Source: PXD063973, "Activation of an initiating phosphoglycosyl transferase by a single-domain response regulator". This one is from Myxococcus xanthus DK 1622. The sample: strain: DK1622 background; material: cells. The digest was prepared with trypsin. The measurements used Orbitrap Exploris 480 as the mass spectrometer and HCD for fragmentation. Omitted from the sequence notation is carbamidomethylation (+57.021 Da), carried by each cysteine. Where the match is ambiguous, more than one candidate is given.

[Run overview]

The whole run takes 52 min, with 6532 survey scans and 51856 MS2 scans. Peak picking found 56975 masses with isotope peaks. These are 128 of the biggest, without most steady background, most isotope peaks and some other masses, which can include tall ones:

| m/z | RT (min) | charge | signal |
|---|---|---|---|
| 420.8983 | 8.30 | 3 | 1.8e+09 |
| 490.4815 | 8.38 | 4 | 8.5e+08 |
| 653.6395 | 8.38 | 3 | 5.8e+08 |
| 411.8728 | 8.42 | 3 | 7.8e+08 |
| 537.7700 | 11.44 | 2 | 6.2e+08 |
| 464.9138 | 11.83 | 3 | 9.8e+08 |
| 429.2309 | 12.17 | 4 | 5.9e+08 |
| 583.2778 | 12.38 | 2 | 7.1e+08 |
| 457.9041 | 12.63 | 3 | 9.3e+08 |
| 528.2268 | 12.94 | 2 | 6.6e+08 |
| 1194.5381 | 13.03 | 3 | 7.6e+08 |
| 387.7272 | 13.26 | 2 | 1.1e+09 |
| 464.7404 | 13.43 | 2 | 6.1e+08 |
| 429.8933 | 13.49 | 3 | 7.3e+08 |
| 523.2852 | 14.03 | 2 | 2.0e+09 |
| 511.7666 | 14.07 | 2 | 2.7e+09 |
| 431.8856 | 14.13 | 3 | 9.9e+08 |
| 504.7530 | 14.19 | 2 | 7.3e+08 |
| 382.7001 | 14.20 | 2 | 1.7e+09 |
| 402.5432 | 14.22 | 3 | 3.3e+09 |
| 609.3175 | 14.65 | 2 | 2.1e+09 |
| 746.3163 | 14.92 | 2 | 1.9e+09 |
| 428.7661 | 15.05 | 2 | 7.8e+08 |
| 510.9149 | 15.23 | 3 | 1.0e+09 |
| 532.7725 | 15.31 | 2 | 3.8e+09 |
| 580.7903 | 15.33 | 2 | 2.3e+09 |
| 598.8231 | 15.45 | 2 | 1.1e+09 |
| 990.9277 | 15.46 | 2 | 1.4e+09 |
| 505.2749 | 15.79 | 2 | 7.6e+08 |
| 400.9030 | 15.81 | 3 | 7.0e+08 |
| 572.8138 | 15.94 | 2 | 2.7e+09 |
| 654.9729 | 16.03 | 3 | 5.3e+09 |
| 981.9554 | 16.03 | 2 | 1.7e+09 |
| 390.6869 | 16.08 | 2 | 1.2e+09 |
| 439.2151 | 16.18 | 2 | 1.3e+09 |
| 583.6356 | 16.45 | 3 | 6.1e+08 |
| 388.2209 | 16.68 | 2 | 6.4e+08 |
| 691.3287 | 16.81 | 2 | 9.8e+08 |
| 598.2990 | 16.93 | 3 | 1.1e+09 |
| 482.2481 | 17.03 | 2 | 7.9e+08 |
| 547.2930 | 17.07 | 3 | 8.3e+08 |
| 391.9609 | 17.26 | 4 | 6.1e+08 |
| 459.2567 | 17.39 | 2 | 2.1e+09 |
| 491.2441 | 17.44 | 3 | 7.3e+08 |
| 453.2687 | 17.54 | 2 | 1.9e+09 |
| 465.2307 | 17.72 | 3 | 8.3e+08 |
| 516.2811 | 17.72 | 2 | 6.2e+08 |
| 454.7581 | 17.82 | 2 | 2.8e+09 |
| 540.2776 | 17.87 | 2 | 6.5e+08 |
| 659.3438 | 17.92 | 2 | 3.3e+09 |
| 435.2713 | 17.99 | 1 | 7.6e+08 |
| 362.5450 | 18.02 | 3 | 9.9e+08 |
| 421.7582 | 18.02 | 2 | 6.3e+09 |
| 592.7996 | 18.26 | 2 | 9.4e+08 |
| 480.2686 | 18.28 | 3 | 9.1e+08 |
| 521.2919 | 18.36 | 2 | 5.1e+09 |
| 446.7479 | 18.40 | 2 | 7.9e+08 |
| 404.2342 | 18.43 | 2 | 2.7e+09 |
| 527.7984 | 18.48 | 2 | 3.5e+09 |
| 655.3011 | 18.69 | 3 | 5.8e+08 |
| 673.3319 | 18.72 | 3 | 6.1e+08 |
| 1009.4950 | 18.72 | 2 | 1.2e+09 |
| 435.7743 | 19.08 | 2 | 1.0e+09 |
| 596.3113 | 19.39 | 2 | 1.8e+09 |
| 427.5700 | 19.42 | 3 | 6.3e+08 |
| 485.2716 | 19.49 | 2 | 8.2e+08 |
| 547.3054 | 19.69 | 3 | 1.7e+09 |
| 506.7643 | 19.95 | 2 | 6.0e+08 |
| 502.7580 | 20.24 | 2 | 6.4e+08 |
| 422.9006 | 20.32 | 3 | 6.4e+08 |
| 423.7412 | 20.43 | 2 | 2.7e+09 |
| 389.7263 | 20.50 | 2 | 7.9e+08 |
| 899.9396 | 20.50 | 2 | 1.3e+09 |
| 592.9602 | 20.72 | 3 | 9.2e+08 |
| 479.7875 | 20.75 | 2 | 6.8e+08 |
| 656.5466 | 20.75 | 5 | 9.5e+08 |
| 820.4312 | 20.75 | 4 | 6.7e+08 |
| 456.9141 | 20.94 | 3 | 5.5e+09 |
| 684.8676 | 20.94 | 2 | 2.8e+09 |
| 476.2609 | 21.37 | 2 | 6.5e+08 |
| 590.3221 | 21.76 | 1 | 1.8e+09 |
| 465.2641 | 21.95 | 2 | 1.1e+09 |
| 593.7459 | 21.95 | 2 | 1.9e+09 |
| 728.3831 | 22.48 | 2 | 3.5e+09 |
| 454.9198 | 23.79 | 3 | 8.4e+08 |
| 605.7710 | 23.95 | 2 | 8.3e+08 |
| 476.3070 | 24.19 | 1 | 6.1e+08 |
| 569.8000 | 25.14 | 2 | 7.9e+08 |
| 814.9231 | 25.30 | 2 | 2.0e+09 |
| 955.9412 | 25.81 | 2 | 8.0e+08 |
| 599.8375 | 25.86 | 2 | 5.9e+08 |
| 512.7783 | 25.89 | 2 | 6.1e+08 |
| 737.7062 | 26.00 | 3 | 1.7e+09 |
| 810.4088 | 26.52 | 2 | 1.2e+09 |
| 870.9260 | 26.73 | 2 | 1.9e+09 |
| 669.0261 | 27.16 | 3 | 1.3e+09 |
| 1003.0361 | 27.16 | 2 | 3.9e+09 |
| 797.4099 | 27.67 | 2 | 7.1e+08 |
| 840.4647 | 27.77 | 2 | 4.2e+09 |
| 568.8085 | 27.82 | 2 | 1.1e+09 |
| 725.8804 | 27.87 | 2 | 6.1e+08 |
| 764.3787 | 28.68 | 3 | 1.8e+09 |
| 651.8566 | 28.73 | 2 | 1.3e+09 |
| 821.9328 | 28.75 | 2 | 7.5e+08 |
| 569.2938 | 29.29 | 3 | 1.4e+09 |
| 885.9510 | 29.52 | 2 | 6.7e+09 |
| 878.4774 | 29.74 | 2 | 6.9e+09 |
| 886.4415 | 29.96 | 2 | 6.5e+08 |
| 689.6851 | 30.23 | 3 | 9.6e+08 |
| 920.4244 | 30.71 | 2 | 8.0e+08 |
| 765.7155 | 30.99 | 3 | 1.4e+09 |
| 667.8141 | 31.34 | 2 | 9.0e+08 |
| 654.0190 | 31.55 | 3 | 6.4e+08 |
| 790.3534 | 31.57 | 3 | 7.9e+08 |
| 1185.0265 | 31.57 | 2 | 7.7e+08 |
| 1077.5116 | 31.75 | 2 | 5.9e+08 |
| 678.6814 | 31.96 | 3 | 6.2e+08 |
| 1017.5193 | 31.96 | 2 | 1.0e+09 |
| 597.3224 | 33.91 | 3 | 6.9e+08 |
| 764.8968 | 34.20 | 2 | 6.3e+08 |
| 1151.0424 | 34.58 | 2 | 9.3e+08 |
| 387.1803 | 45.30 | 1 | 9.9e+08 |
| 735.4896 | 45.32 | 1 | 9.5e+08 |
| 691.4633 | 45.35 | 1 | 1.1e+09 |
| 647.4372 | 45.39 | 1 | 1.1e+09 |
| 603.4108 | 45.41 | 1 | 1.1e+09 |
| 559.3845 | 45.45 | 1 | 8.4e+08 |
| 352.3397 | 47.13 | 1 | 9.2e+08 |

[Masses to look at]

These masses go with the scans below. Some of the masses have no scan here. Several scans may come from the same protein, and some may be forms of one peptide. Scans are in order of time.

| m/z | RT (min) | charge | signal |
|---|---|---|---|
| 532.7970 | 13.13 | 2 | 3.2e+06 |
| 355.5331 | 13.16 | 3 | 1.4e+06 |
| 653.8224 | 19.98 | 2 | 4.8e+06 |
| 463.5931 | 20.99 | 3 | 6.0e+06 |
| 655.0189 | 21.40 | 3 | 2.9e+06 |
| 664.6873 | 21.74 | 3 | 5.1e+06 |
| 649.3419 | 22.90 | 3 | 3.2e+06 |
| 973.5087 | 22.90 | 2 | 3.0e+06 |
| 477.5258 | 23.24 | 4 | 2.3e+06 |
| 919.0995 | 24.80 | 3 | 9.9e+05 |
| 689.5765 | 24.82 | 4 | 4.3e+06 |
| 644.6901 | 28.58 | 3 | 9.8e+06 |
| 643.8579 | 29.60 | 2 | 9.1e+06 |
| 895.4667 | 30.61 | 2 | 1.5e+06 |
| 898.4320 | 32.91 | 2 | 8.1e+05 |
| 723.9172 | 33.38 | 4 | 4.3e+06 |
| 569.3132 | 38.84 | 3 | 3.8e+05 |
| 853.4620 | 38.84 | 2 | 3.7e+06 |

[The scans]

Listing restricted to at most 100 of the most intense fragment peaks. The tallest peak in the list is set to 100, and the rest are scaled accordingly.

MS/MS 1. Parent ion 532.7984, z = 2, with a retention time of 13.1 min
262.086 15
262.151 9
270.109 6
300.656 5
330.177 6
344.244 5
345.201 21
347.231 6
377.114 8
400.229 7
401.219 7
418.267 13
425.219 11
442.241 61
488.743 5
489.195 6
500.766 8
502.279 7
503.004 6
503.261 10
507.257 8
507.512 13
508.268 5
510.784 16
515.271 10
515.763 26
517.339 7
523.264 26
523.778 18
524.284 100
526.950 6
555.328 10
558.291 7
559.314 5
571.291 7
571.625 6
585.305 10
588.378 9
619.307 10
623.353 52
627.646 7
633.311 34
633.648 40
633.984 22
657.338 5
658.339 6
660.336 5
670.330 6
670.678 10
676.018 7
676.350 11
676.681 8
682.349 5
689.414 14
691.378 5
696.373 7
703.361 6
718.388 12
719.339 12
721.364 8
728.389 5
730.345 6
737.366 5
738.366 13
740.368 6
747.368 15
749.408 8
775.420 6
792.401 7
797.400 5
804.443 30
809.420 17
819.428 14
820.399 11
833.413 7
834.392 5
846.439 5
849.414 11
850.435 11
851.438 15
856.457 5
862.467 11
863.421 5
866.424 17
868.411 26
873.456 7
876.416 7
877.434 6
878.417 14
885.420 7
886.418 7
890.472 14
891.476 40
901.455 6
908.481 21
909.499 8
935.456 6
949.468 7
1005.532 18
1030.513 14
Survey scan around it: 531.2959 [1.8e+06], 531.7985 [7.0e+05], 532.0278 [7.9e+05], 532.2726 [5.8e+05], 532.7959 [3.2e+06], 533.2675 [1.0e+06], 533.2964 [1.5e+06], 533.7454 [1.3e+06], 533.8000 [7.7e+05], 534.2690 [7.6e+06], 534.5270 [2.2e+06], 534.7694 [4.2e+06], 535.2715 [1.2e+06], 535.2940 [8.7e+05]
Possible peptides:
#1 RVADLYTAR (99%)
From: Non-ribosomal peptide synthase MxcG (MXAN_3643, Q1D693)
What each peak is:
m/z 330.177: y3-NH3+
m/z 401.219: b7-H2O++
m/z 425.219: b4-NH3+
m/z 442.241: b4+
m/z 524.284: precursor-NH3++
m/z 555.328: b5+
m/z 623.353: y5+
m/z 718.388: b6+
m/z 721.364: y6-NH3+
m/z 738.366: y6+
m/z 792.401: y7-NH3+
m/z 809.420: y7+
m/z 819.428: b7+
m/z 873.456: b8-NH3+
m/z 890.472: b8+
m/z 908.481: y8+

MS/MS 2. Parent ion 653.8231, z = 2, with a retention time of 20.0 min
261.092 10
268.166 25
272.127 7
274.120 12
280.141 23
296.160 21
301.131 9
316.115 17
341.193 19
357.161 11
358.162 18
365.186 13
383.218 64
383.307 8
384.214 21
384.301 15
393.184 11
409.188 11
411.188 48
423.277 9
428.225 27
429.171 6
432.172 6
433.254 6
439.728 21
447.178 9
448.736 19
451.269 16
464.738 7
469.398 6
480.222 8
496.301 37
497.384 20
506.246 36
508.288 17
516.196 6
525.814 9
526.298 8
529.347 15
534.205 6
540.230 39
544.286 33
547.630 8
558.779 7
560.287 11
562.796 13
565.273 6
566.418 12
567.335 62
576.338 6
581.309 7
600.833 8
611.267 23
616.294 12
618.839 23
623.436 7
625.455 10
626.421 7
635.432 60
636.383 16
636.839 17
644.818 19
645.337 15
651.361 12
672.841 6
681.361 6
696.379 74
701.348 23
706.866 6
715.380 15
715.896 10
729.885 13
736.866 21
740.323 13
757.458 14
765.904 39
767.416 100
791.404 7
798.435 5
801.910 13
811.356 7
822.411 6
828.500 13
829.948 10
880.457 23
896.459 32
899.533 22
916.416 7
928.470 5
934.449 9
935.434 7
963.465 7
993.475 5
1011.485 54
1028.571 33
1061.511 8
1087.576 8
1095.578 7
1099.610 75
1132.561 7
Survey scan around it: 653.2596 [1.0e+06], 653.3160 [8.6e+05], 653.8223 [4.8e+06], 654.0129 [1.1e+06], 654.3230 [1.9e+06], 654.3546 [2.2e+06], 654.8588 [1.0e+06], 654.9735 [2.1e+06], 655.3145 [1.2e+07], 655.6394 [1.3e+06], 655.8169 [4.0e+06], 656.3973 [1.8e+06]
Possible peptides:
#1 [-17.0265]-QAIDEAEALHAR (99%)
From: Non-ribosomal peptide synthase MxcG (MXAN_3643, Q1D693)
What each peak is:
m/z 268.166: a3+
m/z 296.160: b3+
m/z 316.115: internal DEA
m/z 358.162: internal IDE
m/z 383.218: y3+
m/z 384.214: y7++
m/z 411.188: b4+
m/z 439.728: y8-H2O++
m/z 448.736: y8++
m/z 496.301: y4+
m/z 506.246: y9++
m/z 540.230: b5+
m/z 562.796: y10++
m/z 567.335: y5+
m/z 611.267: b6+
m/z 644.818: precursor-H2O++
m/z 696.379: y6+
m/z 767.416: y7+
m/z 811.356: b8+
m/z 896.459: y8+
m/z 993.475: y9-H2O+
m/z 1011.485: y9+

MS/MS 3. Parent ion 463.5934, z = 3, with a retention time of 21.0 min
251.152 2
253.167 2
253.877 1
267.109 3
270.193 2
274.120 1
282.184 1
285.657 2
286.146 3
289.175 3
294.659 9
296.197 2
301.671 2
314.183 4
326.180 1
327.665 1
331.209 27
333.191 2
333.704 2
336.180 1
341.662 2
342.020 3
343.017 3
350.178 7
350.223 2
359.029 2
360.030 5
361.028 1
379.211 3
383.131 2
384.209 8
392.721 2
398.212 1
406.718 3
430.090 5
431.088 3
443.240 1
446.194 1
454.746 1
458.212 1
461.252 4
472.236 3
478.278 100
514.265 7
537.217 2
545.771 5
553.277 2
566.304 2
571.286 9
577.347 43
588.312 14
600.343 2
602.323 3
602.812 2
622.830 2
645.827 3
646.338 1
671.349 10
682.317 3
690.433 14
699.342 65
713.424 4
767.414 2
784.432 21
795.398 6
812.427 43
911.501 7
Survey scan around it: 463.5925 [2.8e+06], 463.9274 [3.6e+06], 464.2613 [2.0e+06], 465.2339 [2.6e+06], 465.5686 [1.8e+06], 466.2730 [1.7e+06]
Possible peptides:
#1 LREDGQLVFVGR (50%)
#2 LREDGQIVFVGR (50%)
From: Non-ribosomal peptide synthase MxcG (MXAN_3643, Q1D693)
What each peak is (top candidate):
m/z 253.167: b2-NH3+
m/z 270.193: b2+
m/z 286.146: b5++
m/z 289.175: y5++
m/z 314.183: y3-NH3+
m/z 331.209: y3+
m/z 341.662: b6-NH3++
m/z 350.178: b6++
m/z 406.718: b7++
m/z 461.252: y4-NH3+
m/z 478.278: y4+
m/z 514.265: b4+
m/z 553.277: b5-H2O+
m/z 571.286: b5+
m/z 577.347: y5+
m/z 671.349: a6+
m/z 682.317: b6-NH3+
m/z 690.433: y6+
m/z 699.342: b6+
m/z 784.432: a7+
m/z 795.398: b7-NH3+
m/z 812.427: b7+
m/z 911.501: b8+

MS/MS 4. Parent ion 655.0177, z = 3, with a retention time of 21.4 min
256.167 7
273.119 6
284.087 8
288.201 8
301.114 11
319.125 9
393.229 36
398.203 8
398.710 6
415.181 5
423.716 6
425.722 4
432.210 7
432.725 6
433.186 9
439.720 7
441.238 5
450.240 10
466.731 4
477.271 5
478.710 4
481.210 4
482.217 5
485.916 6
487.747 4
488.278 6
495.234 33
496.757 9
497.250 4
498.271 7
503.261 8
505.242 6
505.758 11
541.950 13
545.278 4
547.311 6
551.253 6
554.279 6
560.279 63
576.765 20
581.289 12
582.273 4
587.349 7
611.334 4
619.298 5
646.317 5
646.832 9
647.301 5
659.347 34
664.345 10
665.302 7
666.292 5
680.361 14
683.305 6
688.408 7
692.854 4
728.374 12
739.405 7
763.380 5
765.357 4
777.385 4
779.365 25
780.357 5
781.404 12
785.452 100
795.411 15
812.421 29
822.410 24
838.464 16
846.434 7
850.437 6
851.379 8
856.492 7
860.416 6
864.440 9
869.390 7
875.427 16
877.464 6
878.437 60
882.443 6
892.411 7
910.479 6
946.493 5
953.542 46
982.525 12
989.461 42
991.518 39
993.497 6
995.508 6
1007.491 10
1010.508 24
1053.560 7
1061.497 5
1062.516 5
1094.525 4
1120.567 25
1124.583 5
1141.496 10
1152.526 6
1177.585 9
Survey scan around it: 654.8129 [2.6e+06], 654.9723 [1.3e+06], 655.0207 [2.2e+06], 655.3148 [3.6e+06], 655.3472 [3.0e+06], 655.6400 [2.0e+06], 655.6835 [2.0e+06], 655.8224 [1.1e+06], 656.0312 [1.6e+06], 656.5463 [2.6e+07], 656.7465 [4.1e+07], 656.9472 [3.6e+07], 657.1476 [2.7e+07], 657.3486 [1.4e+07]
Possible peptides:
#1 LCAHVVTTQPAPTVAELR (99%)
From: Non-ribosomal peptide synthase MxcG (MXAN_3643, Q1D693)
What each peak is:
m/z 288.201: y2+
m/z 393.229: y7++
m/z 398.203: internal TQPA
m/z 432.725: b8-H2O++
m/z 477.271: y9++
m/z 482.217: b4+
m/z 488.278: y4+
m/z 496.757: b9-H2O++
m/z 497.250: b9-NH3++
m/z 505.758: b9++
m/z 545.278: b10-H2O++
m/z 554.279: b10++
m/z 581.289: b5+
m/z 587.349: y5+
m/z 680.361: b6+
m/z 688.408: y6+
m/z 763.380: b7-H2O+
m/z 781.404: b7+
m/z 785.452: y7+
m/z 838.464: y8-H2O+
m/z 856.492: y8+
m/z 864.440: b8-H2O+
m/z 882.443: b8+
m/z 953.542: y9+
m/z 993.497: b9-NH3+
m/z 1010.508: b9+
Probably mixed in: NAHSATTWSGQYVGGAEAR, charge 3, m/z 654.97; its peaks: y6+ 560.279, y7+ 659.347, b7+ 683.305, y8+ 822.410, b8+ 869.390, y10+ 1007.491, y11+ 1094.525, b11+ 1141.496

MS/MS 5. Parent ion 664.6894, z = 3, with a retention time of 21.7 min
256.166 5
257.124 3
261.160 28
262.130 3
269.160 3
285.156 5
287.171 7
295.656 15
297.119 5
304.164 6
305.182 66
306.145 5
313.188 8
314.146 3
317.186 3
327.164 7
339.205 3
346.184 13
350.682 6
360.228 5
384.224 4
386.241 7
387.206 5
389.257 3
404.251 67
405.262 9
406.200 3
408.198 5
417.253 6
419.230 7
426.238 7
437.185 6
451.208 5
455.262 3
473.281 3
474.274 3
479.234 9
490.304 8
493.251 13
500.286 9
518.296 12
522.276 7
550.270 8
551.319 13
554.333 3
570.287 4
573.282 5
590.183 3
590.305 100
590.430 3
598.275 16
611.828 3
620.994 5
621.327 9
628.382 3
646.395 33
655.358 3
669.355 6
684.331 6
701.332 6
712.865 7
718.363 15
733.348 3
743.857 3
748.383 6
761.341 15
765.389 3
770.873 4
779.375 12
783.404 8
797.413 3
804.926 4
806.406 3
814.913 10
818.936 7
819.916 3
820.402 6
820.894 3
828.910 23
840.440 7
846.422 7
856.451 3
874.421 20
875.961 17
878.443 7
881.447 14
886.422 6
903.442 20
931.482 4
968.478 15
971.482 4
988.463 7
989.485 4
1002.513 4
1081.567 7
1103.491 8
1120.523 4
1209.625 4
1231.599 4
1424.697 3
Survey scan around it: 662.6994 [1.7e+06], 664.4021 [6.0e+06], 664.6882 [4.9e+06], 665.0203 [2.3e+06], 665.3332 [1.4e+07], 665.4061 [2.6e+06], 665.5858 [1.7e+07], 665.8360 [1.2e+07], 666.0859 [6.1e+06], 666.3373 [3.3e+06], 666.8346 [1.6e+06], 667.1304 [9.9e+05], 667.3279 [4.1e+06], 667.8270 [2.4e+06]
Possible peptides:
#1 IQAALASQQLSPEHLTER (99%)
From: Non-ribosomal peptide synthase MxcG (MXAN_3643, Q1D693)
What each peak is:
m/z 304.164: y2+
m/z 313.188: b3+
m/z 384.224: b4+
m/z 387.206: y3-H2O+
m/z 500.286: y4-H2O+
m/z 518.296: y4+
m/z 551.319: b6-NH3+
m/z 655.358: y5+
m/z 669.355: y11++
m/z 712.865: y12++
m/z 748.383: y13++
m/z 804.926: y14++
m/z 840.440: y15++
m/z 875.961: y16++
m/z 881.447: y7+
m/z 931.482: y17-NH3++
m/z 968.478: y8+
m/z 1081.567: y9+
m/z 1209.625: y10+
m/z 1424.697: y12+

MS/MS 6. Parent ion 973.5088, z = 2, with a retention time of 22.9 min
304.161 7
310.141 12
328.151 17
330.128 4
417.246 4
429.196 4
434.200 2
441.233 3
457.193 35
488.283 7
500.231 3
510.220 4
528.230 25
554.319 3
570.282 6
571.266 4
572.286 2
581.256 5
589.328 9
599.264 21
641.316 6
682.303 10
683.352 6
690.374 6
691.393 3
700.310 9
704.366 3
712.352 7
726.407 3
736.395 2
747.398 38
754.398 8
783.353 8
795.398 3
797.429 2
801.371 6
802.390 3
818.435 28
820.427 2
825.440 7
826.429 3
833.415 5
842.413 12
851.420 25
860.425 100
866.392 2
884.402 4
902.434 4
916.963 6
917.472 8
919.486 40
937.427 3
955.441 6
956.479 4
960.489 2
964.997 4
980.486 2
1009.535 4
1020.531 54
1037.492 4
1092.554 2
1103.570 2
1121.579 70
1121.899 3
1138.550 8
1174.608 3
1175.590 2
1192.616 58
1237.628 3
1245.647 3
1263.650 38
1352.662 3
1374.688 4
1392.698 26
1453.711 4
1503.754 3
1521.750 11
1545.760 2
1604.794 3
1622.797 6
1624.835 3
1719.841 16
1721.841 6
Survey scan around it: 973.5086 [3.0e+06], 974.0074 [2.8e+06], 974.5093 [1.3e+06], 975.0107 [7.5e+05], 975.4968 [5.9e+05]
Possible peptides:
#1 LLPTEEAATTTAGTTALER (99%)
From: Non-ribosomal peptide synthase MxcG (MXAN_3643, Q1D693)
What each peak is:
m/z 304.161: y2+
m/z 310.141: internal PTE-H2O
m/z 328.151: internal PTE
m/z 330.128: internal EEA
m/z 417.246: y3+
m/z 441.233: internal LPTE
m/z 457.193: internal PTEE
m/z 488.283: y4+
m/z 528.230: internal PTEEA
m/z 554.319: b5+
m/z 589.328: y5+
m/z 599.264: internal PTEEAA
m/z 683.352: b6+
m/z 690.374: y6+
m/z 726.407: a7+
m/z 736.395: b7-H2O+
m/z 747.398: y7+
m/z 754.398: b7+
m/z 818.435: y8+
m/z 825.440: b8+
m/z 851.420: y17-H2O++
m/z 860.425: y17++
m/z 916.963: y18++
m/z 917.472: y18++ M+1
m/z 919.486: y9+
m/z 964.997: precursor-NH3++
m/z 1020.531: y10+
m/z 1103.570: y11-H2O+
m/z 1121.579: y11+
m/z 1174.608: y12-H2O+
m/z 1175.590: y12-NH3+
m/z 1192.616: y12+
m/z 1245.647: y13-H2O+
m/z 1263.650: y13+
m/z 1374.688: y14-H2O+
m/z 1392.698: y14+
m/z 1521.750: y15+
m/z 1604.794: y16-H2O+
m/z 1622.797: y16+
m/z 1624.835: b17-H2O+
m/z 1719.841: y17+
Probably mixed in: VETYTDVTGFETSGGQVR, charge 2, m/z 973.46; its peaks: y7+ 704.366, y8+ 833.415, y9+ 980.486, y11+ 1138.550

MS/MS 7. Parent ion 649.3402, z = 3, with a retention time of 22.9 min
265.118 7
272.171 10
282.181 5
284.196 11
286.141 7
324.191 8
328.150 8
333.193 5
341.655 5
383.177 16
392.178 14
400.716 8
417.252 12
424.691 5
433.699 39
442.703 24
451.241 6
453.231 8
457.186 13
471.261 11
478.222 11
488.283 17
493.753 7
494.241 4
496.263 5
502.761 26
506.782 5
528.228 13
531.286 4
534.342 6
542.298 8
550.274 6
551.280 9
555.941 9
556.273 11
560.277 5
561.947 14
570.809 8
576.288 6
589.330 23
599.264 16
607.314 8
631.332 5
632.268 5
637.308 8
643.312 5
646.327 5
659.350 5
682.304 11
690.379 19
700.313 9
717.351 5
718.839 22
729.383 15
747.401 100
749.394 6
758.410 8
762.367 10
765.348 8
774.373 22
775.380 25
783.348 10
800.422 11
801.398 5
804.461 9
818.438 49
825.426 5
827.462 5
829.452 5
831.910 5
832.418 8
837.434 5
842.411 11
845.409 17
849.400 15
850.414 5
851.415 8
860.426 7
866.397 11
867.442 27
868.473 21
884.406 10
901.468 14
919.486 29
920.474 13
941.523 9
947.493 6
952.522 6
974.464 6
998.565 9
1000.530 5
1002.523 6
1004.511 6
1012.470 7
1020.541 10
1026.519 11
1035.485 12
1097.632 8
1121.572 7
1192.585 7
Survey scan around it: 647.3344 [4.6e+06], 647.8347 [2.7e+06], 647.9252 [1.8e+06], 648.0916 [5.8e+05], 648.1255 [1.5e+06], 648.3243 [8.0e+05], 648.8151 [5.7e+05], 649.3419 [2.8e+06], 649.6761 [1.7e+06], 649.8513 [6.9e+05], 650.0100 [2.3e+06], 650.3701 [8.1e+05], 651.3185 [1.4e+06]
Same neutral mass as scan 6, at another charge and at about the same time. Shared peaks include scan 6's y5+, y6+, y7+, y8+, y9+, y10+, y11+ and y17++.
Possible peptides:
#1 LLPTEEAATTTAGTTALER (99%)
From: Non-ribosomal peptide synthase MxcG (MXAN_3643, Q1D693)
What each peak is:
m/z 328.150: internal PTE
m/z 400.716: y8-H2O++
m/z 417.252: y3+
m/z 451.241: y9-H2O++
m/z 471.261: y4-NH3+
m/z 488.283: y4+
m/z 528.228: internal PTEEA
m/z 589.330: y5+
m/z 599.264: internal PTEEAA
m/z 690.379: y6+
m/z 729.383: y7-H2O+
m/z 747.401: y7+
m/z 800.422: y8-H2O+
m/z 818.438: y8+
m/z 825.426: b8+
m/z 851.415: y17-H2O++
m/z 860.426: y17++
m/z 901.468: y9-H2O+
m/z 919.486: y9+
m/z 1002.523: y10-H2O+
m/z 1020.541: y10+
m/z 1121.572: y11+

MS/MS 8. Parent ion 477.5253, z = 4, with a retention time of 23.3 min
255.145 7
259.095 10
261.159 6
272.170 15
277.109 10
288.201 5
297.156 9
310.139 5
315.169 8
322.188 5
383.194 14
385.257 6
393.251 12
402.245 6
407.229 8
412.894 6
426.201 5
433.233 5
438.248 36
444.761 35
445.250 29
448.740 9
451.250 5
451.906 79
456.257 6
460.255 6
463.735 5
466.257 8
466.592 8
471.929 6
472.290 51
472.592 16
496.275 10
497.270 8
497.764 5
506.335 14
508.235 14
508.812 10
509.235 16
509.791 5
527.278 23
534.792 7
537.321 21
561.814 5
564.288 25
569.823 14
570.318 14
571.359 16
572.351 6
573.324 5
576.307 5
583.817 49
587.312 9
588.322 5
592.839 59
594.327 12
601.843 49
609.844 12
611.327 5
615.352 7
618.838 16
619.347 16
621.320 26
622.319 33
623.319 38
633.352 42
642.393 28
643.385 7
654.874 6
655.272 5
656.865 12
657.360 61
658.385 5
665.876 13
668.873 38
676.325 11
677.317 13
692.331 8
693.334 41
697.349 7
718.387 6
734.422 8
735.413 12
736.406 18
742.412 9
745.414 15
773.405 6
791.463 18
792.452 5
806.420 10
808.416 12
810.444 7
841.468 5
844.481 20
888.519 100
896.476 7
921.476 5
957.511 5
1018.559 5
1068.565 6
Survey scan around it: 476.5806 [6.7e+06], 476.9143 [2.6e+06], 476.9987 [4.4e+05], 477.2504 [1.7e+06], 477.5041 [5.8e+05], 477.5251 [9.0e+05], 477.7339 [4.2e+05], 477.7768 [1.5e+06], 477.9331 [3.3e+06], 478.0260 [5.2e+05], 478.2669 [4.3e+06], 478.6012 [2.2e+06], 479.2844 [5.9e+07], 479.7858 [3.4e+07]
Possible peptides:
#1 LRADGARPDTLVAVSLPR (90%)
From: Non-ribosomal peptide synthase MxcG (MXAN_3643, Q1D693)
What each peak is:
m/z 255.145: y2-NH3+
m/z 272.170: y2+
m/z 385.257: y3+
m/z 438.248: b4-H2O+
m/z 456.257: b4+
m/z 472.290: y4+
m/z 527.278: b10++
m/z 571.359: y5+
m/z 583.817: b11++
m/z 633.352: b12++
m/z 642.393: y6+
m/z 668.873: b13++
m/z 810.444: y16-H2O++
Probably mixed in: RMYGLLENQFR, charge 3, m/z 476.25; its peaks: y2+ 322.188, b4+ 508.235, y4+ 564.288, b5+ 621.320, y5+ 693.334, y6+ 806.420

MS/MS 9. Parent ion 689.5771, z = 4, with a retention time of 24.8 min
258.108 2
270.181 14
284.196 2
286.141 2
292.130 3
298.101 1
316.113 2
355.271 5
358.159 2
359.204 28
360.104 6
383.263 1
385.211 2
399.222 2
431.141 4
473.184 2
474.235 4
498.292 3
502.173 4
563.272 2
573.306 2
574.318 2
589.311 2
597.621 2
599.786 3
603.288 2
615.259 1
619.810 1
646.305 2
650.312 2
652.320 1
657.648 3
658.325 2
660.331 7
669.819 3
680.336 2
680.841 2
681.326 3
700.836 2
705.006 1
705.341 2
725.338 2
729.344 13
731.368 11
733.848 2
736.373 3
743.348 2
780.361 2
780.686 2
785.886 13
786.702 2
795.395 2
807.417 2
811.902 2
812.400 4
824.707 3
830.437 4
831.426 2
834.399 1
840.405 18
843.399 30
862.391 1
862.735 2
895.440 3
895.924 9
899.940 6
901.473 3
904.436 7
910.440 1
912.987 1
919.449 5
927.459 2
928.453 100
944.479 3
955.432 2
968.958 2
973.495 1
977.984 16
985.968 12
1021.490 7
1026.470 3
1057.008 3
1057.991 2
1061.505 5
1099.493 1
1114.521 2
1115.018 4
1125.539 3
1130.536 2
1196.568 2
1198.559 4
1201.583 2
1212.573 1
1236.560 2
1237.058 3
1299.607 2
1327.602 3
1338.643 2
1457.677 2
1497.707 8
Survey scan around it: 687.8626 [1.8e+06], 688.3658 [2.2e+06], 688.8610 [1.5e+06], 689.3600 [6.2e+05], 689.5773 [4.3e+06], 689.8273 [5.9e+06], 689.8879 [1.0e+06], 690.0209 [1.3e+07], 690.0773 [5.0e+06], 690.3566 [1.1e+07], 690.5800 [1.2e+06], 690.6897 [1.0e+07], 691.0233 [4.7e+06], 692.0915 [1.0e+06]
Possible peptides:
#1 AVIDEDAAYQGGVQHAADHAFWVER (99%)
From: Non-ribosomal peptide synthase MxcG (MXAN_3643, Q1D693)
What each peak is:
m/z 258.108: internal DAA
m/z 284.196: b3+
m/z 298.101: internal EDA-H2O
m/z 316.113: internal EDA
m/z 358.159: internal IDE
m/z 360.104: internal DED
m/z 399.222: b4+
m/z 431.141: internal DEDA
m/z 589.311: y4+
m/z 603.288: y16+++
m/z 657.648: y17+++
m/z 669.819: y11++
m/z 681.326: y18+++
m/z 705.006: y19+++
m/z 705.341: y19+++ M+1
m/z 725.338: y12-NH3++
m/z 733.848: y12++
m/z 736.373: y5+
m/z 743.348: y20+++
m/z 807.417: y6+
m/z 811.902: y14++
m/z 812.400: y14++ M+1
m/z 824.707: y22+++
m/z 840.405: y15++
m/z 862.391: y23+++
m/z 895.440: y16-H2O++
m/z 895.924: y16-NH3++
m/z 904.436: y16++
m/z 927.459: y7-NH3+
m/z 944.479: y7+
m/z 985.968: y17++
m/z 1021.490: y18++
m/z 1057.008: y19++
m/z 1114.521: y20++
m/z 1115.018: y20++ M+1
m/z 1130.536: y9+
m/z 1201.583: y10+
m/z 1236.560: y22++
m/z 1237.058: y22++ M+1
m/z 1338.643: y11+
Probably mixed in: IVGIDLGTTHCAVASVDPSR, charge 3, m/z 690.02; its peaks: b3+ 270.181, y3+ 359.204, b4+ 383.263, b5+ 498.292, y6+ 660.331, y7+ 731.368, y8+ 830.437, y9+ 901.473, y10+ 1061.505, y11+ 1198.559, y12+ 1299.607, y14+ 1457.677

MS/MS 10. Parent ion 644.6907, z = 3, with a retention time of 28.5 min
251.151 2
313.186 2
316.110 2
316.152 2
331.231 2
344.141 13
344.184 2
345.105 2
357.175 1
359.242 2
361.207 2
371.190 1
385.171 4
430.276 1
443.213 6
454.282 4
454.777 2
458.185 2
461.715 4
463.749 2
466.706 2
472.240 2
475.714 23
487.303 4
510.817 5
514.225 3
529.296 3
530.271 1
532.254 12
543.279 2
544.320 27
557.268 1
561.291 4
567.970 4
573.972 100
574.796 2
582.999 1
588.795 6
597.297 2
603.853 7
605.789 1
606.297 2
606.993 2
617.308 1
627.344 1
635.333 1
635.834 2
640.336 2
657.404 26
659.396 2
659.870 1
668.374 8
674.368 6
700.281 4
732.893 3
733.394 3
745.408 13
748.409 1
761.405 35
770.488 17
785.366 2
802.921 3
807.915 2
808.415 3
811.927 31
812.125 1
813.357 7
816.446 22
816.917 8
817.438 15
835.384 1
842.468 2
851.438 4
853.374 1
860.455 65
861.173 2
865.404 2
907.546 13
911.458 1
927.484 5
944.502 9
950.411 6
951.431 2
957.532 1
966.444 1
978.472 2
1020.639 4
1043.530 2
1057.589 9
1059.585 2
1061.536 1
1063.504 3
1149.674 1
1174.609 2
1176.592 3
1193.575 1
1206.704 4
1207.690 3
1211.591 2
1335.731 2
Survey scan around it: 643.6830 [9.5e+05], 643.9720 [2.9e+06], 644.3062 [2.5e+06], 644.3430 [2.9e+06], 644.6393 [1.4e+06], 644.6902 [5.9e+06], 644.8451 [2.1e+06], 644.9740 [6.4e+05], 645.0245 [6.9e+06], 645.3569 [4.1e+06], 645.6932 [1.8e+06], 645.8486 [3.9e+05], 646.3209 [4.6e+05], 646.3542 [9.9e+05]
Possible peptides:
#1 IVPTGEEGELHLLGGALAR (99%)
From: Non-ribosomal peptide synthase MxcG (MXAN_3643, Q1D693)
What each peak is:
m/z 251.151: internal LH
m/z 313.186: internal GALA
m/z 359.242: y3+
m/z 385.171: internal PTGE
m/z 430.276: y4+
m/z 454.282: y9++
m/z 487.303: y5+
m/z 510.817: y10++
m/z 544.320: y6+
m/z 573.972: y17+++
m/z 603.853: y12++
m/z 606.993: y18+++
m/z 657.404: y7+
m/z 668.374: y13++
m/z 732.893: y14++
m/z 733.394: y14++ M+1
m/z 761.405: y15++
m/z 770.488: y8+
m/z 802.921: y16-H2O++
m/z 811.927: y16++
m/z 860.455: y17++
m/z 907.546: y9+
m/z 1020.639: y10+
m/z 1149.674: y11+
m/z 1206.704: y12+
m/z 1335.731: y13+
Probably mixed in: TELQAALDDALK, charge 2, m/z 644.34; its peaks: b3+ 344.184, b4+ 472.240, b5+ 543.279, y5+ 561.291, y6+ 674.368, y7+ 745.408, y8+ 816.446, y9+ 944.502, y10+ 1057.589

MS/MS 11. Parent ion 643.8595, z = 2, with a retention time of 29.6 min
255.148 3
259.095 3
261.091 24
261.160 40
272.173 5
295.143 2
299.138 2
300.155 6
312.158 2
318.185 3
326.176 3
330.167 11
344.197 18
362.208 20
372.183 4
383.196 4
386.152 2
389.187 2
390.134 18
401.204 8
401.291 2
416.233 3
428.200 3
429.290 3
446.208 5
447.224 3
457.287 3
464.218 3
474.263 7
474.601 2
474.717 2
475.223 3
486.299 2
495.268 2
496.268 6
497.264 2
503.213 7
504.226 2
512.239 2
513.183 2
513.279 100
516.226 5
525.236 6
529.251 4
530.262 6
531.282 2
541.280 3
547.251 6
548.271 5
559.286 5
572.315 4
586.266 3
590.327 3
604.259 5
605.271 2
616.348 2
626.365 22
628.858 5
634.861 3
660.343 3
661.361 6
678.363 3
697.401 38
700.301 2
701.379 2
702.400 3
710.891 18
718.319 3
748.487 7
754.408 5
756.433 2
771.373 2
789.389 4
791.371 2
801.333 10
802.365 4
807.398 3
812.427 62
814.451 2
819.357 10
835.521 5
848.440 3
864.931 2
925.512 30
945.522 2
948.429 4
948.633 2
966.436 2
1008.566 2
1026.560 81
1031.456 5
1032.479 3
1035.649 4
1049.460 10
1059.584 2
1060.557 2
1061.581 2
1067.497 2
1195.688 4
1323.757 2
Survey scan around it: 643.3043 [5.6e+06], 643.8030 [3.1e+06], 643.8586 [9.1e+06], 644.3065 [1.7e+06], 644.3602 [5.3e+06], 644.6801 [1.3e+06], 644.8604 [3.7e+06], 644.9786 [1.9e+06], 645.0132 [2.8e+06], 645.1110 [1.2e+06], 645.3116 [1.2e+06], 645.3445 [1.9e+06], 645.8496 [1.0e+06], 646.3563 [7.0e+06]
Possible peptides:
#1 FITLDALPGSPR (99%)
From: Non-ribosomal peptide synthase MxcG (MXAN_3643, Q1D693)
What each peak is:
m/z 255.148: y2-NH3+
m/z 261.160: b2+
m/z 272.173: y2+
m/z 300.155: internal LDA
m/z 312.158: internal TLD-H2O
m/z 330.167: internal TLD
m/z 344.197: b3-H2O+
m/z 362.208: b3+
m/z 401.204: internal TLDA
m/z 495.268: y5-H2O+
m/z 513.279: y5+
m/z 572.315: b5-H2O+
m/z 626.365: y6+
m/z 634.861: precursor-H2O++
m/z 661.361: b6+
m/z 697.401: y7+
m/z 756.433: b7-H2O+
m/z 812.427: y8+
m/z 925.512: y9+
m/z 1026.560: y10+

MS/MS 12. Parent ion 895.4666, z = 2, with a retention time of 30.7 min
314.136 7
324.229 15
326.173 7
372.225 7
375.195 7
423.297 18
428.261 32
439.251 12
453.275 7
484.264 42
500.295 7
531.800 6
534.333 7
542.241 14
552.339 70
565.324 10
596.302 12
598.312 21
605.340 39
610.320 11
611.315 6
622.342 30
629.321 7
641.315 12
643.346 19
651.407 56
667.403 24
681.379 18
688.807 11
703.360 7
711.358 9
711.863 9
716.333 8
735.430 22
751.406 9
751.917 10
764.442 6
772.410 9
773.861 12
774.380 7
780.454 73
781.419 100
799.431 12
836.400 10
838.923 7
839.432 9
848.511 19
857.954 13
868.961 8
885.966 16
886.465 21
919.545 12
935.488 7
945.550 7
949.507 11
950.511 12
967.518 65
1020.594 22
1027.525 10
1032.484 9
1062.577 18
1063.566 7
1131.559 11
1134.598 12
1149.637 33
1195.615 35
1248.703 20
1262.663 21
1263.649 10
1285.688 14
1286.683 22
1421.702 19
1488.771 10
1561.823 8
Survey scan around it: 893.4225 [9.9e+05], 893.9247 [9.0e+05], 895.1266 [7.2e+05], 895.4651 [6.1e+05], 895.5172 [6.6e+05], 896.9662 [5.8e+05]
Possible peptides:
#1 IDPSEVETALLGHPGVR (90%)
From: Non-ribosomal peptide synthase MxcG (MXAN_3643, Q1D693)
What each peak is:
m/z 314.136: internal PSE
m/z 326.173: b3+
m/z 428.261: y4+
m/z 542.241: b5+
m/z 565.324: y5+
m/z 622.342: y6+
m/z 641.315: b6+
m/z 735.430: y7+
m/z 772.410: y15-H2O++
m/z 781.419: y15++
m/z 848.511: y8+
m/z 886.465: precursor-H2O++
m/z 919.545: y9+
m/z 1020.594: y10+
m/z 1149.637: y11+
m/z 1248.703: y12+
m/z 1561.823: y15+

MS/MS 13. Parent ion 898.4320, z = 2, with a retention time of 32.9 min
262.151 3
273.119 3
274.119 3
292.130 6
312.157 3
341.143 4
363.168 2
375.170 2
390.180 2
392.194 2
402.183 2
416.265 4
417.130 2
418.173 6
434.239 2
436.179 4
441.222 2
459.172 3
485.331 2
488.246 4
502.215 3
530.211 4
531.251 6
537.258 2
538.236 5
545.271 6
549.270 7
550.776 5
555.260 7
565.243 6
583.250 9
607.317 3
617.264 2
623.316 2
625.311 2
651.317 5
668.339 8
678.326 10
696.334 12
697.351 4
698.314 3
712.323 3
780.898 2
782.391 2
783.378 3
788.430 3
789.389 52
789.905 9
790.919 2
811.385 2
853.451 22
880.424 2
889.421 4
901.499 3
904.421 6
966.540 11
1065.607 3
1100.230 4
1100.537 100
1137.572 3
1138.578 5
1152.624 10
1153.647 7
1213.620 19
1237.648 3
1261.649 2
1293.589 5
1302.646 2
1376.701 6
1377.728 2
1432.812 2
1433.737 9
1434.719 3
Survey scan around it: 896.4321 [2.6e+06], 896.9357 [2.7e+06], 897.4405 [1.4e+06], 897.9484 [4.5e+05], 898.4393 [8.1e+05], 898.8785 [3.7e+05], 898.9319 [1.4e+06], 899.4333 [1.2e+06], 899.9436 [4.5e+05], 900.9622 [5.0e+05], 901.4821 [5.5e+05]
Possible peptides:
#1 FSGAGYLPVDPFGPESR (99%)
From: Non-ribosomal peptide synthase MxcG (MXAN_3643, Q1D693)
What each peak is:
m/z 262.151: y2+
m/z 273.119: internal SGAG
m/z 274.119: b3-H2O+
m/z 292.130: b3+
m/z 312.157: internal PVD
m/z 363.168: b4+
m/z 402.183: b5-H2O+
m/z 488.246: y4+
m/z 545.271: y5+
m/z 550.776: y10++
m/z 555.260: a6+
m/z 565.243: b6-H2O+
m/z 583.250: b6+
m/z 607.317: y11++
m/z 668.339: a7+
m/z 678.326: b7-H2O+
m/z 696.334: b7+
m/z 789.389: y7+
m/z 889.421: precursor-H2O++
m/z 904.421: y8+
m/z 1100.537: y10+
m/z 1213.620: y11+
m/z 1376.701: y12+

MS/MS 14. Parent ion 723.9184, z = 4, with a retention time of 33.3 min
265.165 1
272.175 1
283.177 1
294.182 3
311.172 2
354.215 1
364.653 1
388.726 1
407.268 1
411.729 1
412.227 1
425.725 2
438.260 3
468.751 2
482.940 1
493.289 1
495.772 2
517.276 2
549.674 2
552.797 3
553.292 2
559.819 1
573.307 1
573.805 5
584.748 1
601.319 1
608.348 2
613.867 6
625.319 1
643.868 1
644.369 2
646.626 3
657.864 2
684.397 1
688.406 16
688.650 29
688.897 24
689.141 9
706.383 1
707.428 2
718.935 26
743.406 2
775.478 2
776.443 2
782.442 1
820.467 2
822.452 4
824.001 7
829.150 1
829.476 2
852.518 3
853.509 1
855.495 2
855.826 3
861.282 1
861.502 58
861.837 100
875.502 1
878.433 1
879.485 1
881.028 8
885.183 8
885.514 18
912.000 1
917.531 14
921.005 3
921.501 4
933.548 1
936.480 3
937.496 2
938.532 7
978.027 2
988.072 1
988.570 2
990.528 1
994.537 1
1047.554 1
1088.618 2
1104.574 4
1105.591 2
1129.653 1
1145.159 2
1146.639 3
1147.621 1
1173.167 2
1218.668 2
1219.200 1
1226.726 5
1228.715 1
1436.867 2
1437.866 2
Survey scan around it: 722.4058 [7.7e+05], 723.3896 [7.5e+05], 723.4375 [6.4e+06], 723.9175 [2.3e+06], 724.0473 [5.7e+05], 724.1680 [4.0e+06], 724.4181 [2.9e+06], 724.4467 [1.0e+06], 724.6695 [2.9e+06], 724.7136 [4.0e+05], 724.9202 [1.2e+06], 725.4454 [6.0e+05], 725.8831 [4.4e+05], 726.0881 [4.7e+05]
Possible peptides:
#1 AAPAPARPSVVDGGPLPIPQRPVLELFK (99%)
From: Non-ribosomal peptide synthase MxcG (MXAN_3643, Q1D693)
What each peak is:
m/z 283.177: a4+
m/z 294.182: y2+
m/z 311.172: b4+
m/z 407.268: y3+
m/z 493.289: internal PAPAR
m/z 549.674: y14+++
m/z 613.867: y10++
m/z 718.935: y12++
m/z 775.478: y13++
m/z 824.001: y14++
m/z 829.150: y23+++
m/z 829.476: b25+++
m/z 852.518: y15++
m/z 861.502: y24+++
m/z 861.837: y24+++ M+1
m/z 881.028: y16++
m/z 885.183: y25+++
m/z 885.514: y25+++ M+1
m/z 917.531: y26+++
m/z 938.532: y17++
m/z 988.072: y18++
m/z 988.570: y18++ M+1
m/z 1226.726: y10+
m/z 1436.867: y12+
m/z 1437.866: y12+ M+1

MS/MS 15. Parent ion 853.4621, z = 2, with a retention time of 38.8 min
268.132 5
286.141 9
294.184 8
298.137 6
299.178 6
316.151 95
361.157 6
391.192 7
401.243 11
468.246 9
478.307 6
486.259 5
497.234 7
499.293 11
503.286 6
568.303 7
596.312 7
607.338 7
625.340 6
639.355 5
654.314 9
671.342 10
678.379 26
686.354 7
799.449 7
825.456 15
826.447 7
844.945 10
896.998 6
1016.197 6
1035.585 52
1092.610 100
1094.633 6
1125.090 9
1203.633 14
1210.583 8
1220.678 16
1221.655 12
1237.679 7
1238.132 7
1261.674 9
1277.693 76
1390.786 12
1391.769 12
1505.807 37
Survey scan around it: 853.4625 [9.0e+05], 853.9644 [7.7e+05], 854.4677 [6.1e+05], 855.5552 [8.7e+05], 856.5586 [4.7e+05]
Possible peptides:
#1 TVDLGQGPLFAEALFK (99%)
From: Non-ribosomal peptide synthase MxcG (MXAN_3643, Q1D693)
What each peak is:
m/z 286.141: internal DLG
m/z 294.184: y2+
m/z 298.137: b3-H2O+
m/z 316.151: b3+
m/z 468.246: b5-H2O+
m/z 478.307: y4+
m/z 486.259: b5+
m/z 596.312: b6-H2O+
m/z 607.338: y5+
m/z 639.355: y12++
m/z 654.314: b7-NH3+
m/z 671.342: b7+
m/z 678.379: y6+
m/z 825.456: y7+
m/z 844.945: precursor-NH3++
m/z 1035.585: y9+
m/z 1092.610: y10+
m/z 1203.633: y11-NH3+
m/z 1220.678: y11+
m/z 1277.693: y12+
m/z 1390.786: y13+
m/z 1505.807: y14+

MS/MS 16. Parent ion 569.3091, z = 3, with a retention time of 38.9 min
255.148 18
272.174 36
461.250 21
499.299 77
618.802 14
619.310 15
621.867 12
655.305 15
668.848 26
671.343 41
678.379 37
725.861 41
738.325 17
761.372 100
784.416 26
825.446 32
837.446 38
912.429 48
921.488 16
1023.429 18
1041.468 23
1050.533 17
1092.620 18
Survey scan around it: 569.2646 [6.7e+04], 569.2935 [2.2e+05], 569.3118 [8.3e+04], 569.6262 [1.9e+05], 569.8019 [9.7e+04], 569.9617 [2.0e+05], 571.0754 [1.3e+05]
The same neutral mass as scan 15, at another charge and at about the same time. Shared peaks include scan 15's b7+, y6+, y7+ and y10+.
Possible peptides:
#1 TVDLGQGPLFAEALFK (90%)
From: Non-ribosomal peptide synthase MxcG (MXAN_3643, Q1D693)
What each peak is:
m/z 461.250: y8-NH3++
m/z 671.343: b7+
m/z 678.379: y6+
m/z 825.446: y7+
m/z 1092.620: y10+

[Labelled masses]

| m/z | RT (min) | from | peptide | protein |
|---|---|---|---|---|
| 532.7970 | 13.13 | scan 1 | RVADLYTAR | Non-ribosomal peptide synthase MxcG (Q1D693) |
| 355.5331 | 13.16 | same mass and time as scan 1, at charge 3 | RVADLYTAR | Non-ribosomal peptide synthase MxcG (Q1D693) |
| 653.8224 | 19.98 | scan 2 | [-17.0265]-QAIDEAEALHAR | Non-ribosomal peptide synthase MxcG (Q1D693) |
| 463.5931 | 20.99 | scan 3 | LREDGQLVFVGR (I or L uncertain) | Non-ribosomal peptide synthase MxcG (Q1D693) |
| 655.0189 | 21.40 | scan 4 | LCAHVVTTQPAPTVAELR | Non-ribosomal peptide synthase MxcG (Q1D693) |
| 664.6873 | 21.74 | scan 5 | IQAALASQQLSPEHLTER | Non-ribosomal peptide synthase MxcG (Q1D693) |
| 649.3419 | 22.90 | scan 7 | LLPTEEAATTTAGTTALER | Non-ribosomal peptide synthase MxcG (Q1D693) |
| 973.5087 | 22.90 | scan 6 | LLPTEEAATTTAGTTALER | Non-ribosomal peptide synthase MxcG (Q1D693) |
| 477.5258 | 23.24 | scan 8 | LRADGARPDTLVAVSLPR | Non-ribosomal peptide synthase MxcG (Q1D693) |
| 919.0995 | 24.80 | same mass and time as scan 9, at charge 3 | AVIDEDAAYQGGVQHAADHAFWVER | Non-ribosomal peptide synthase MxcG (Q1D693) |
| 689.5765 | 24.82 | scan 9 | AVIDEDAAYQGGVQHAADHAFWVER | Non-ribosomal peptide synthase MxcG (Q1D693) |
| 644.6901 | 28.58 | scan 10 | IVPTGEEGELHLLGGALAR | Non-ribosomal peptide synthase MxcG (Q1D693) |
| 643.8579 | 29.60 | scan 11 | FITLDALPGSPR | Non-ribosomal peptide synthase MxcG (Q1D693) |
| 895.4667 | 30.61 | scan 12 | IDPSEVETALLGHPGVR | Non-ribosomal peptide synthase MxcG (Q1D693) |
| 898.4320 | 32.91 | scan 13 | FSGAGYLPVDPFGPESR | Non-ribosomal peptide synthase MxcG (Q1D693) |
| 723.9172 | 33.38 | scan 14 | AAPAPARPSVVDGGPLPIPQRPVLELFK | Non-ribosomal peptide synthase MxcG (Q1D693) |
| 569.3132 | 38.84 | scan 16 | TVDLGQGPLFAEALFK | Non-ribosomal peptide synthase MxcG (Q1D693) |
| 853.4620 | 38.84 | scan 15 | TVDLGQGPLFAEALFK | Non-ribosomal peptide synthase MxcG (Q1D693) |

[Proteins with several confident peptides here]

- Scans 1, 2, 3, 4, 5, 6, 7, 8, 9, 10, 11, 12, 13, 14, 15 and 16: 14 peptides of Non-ribosomal peptide synthase MxcG (MXAN_3643, Q1D693). These scans cover residues 62-73, 119-134, 162-170, 185-209, 438-465, 500-517, 530-546, 797-815, 828-839, 849-860, 872-888, 904-921, 959-977 and 1126-1143 of its 1454 residues.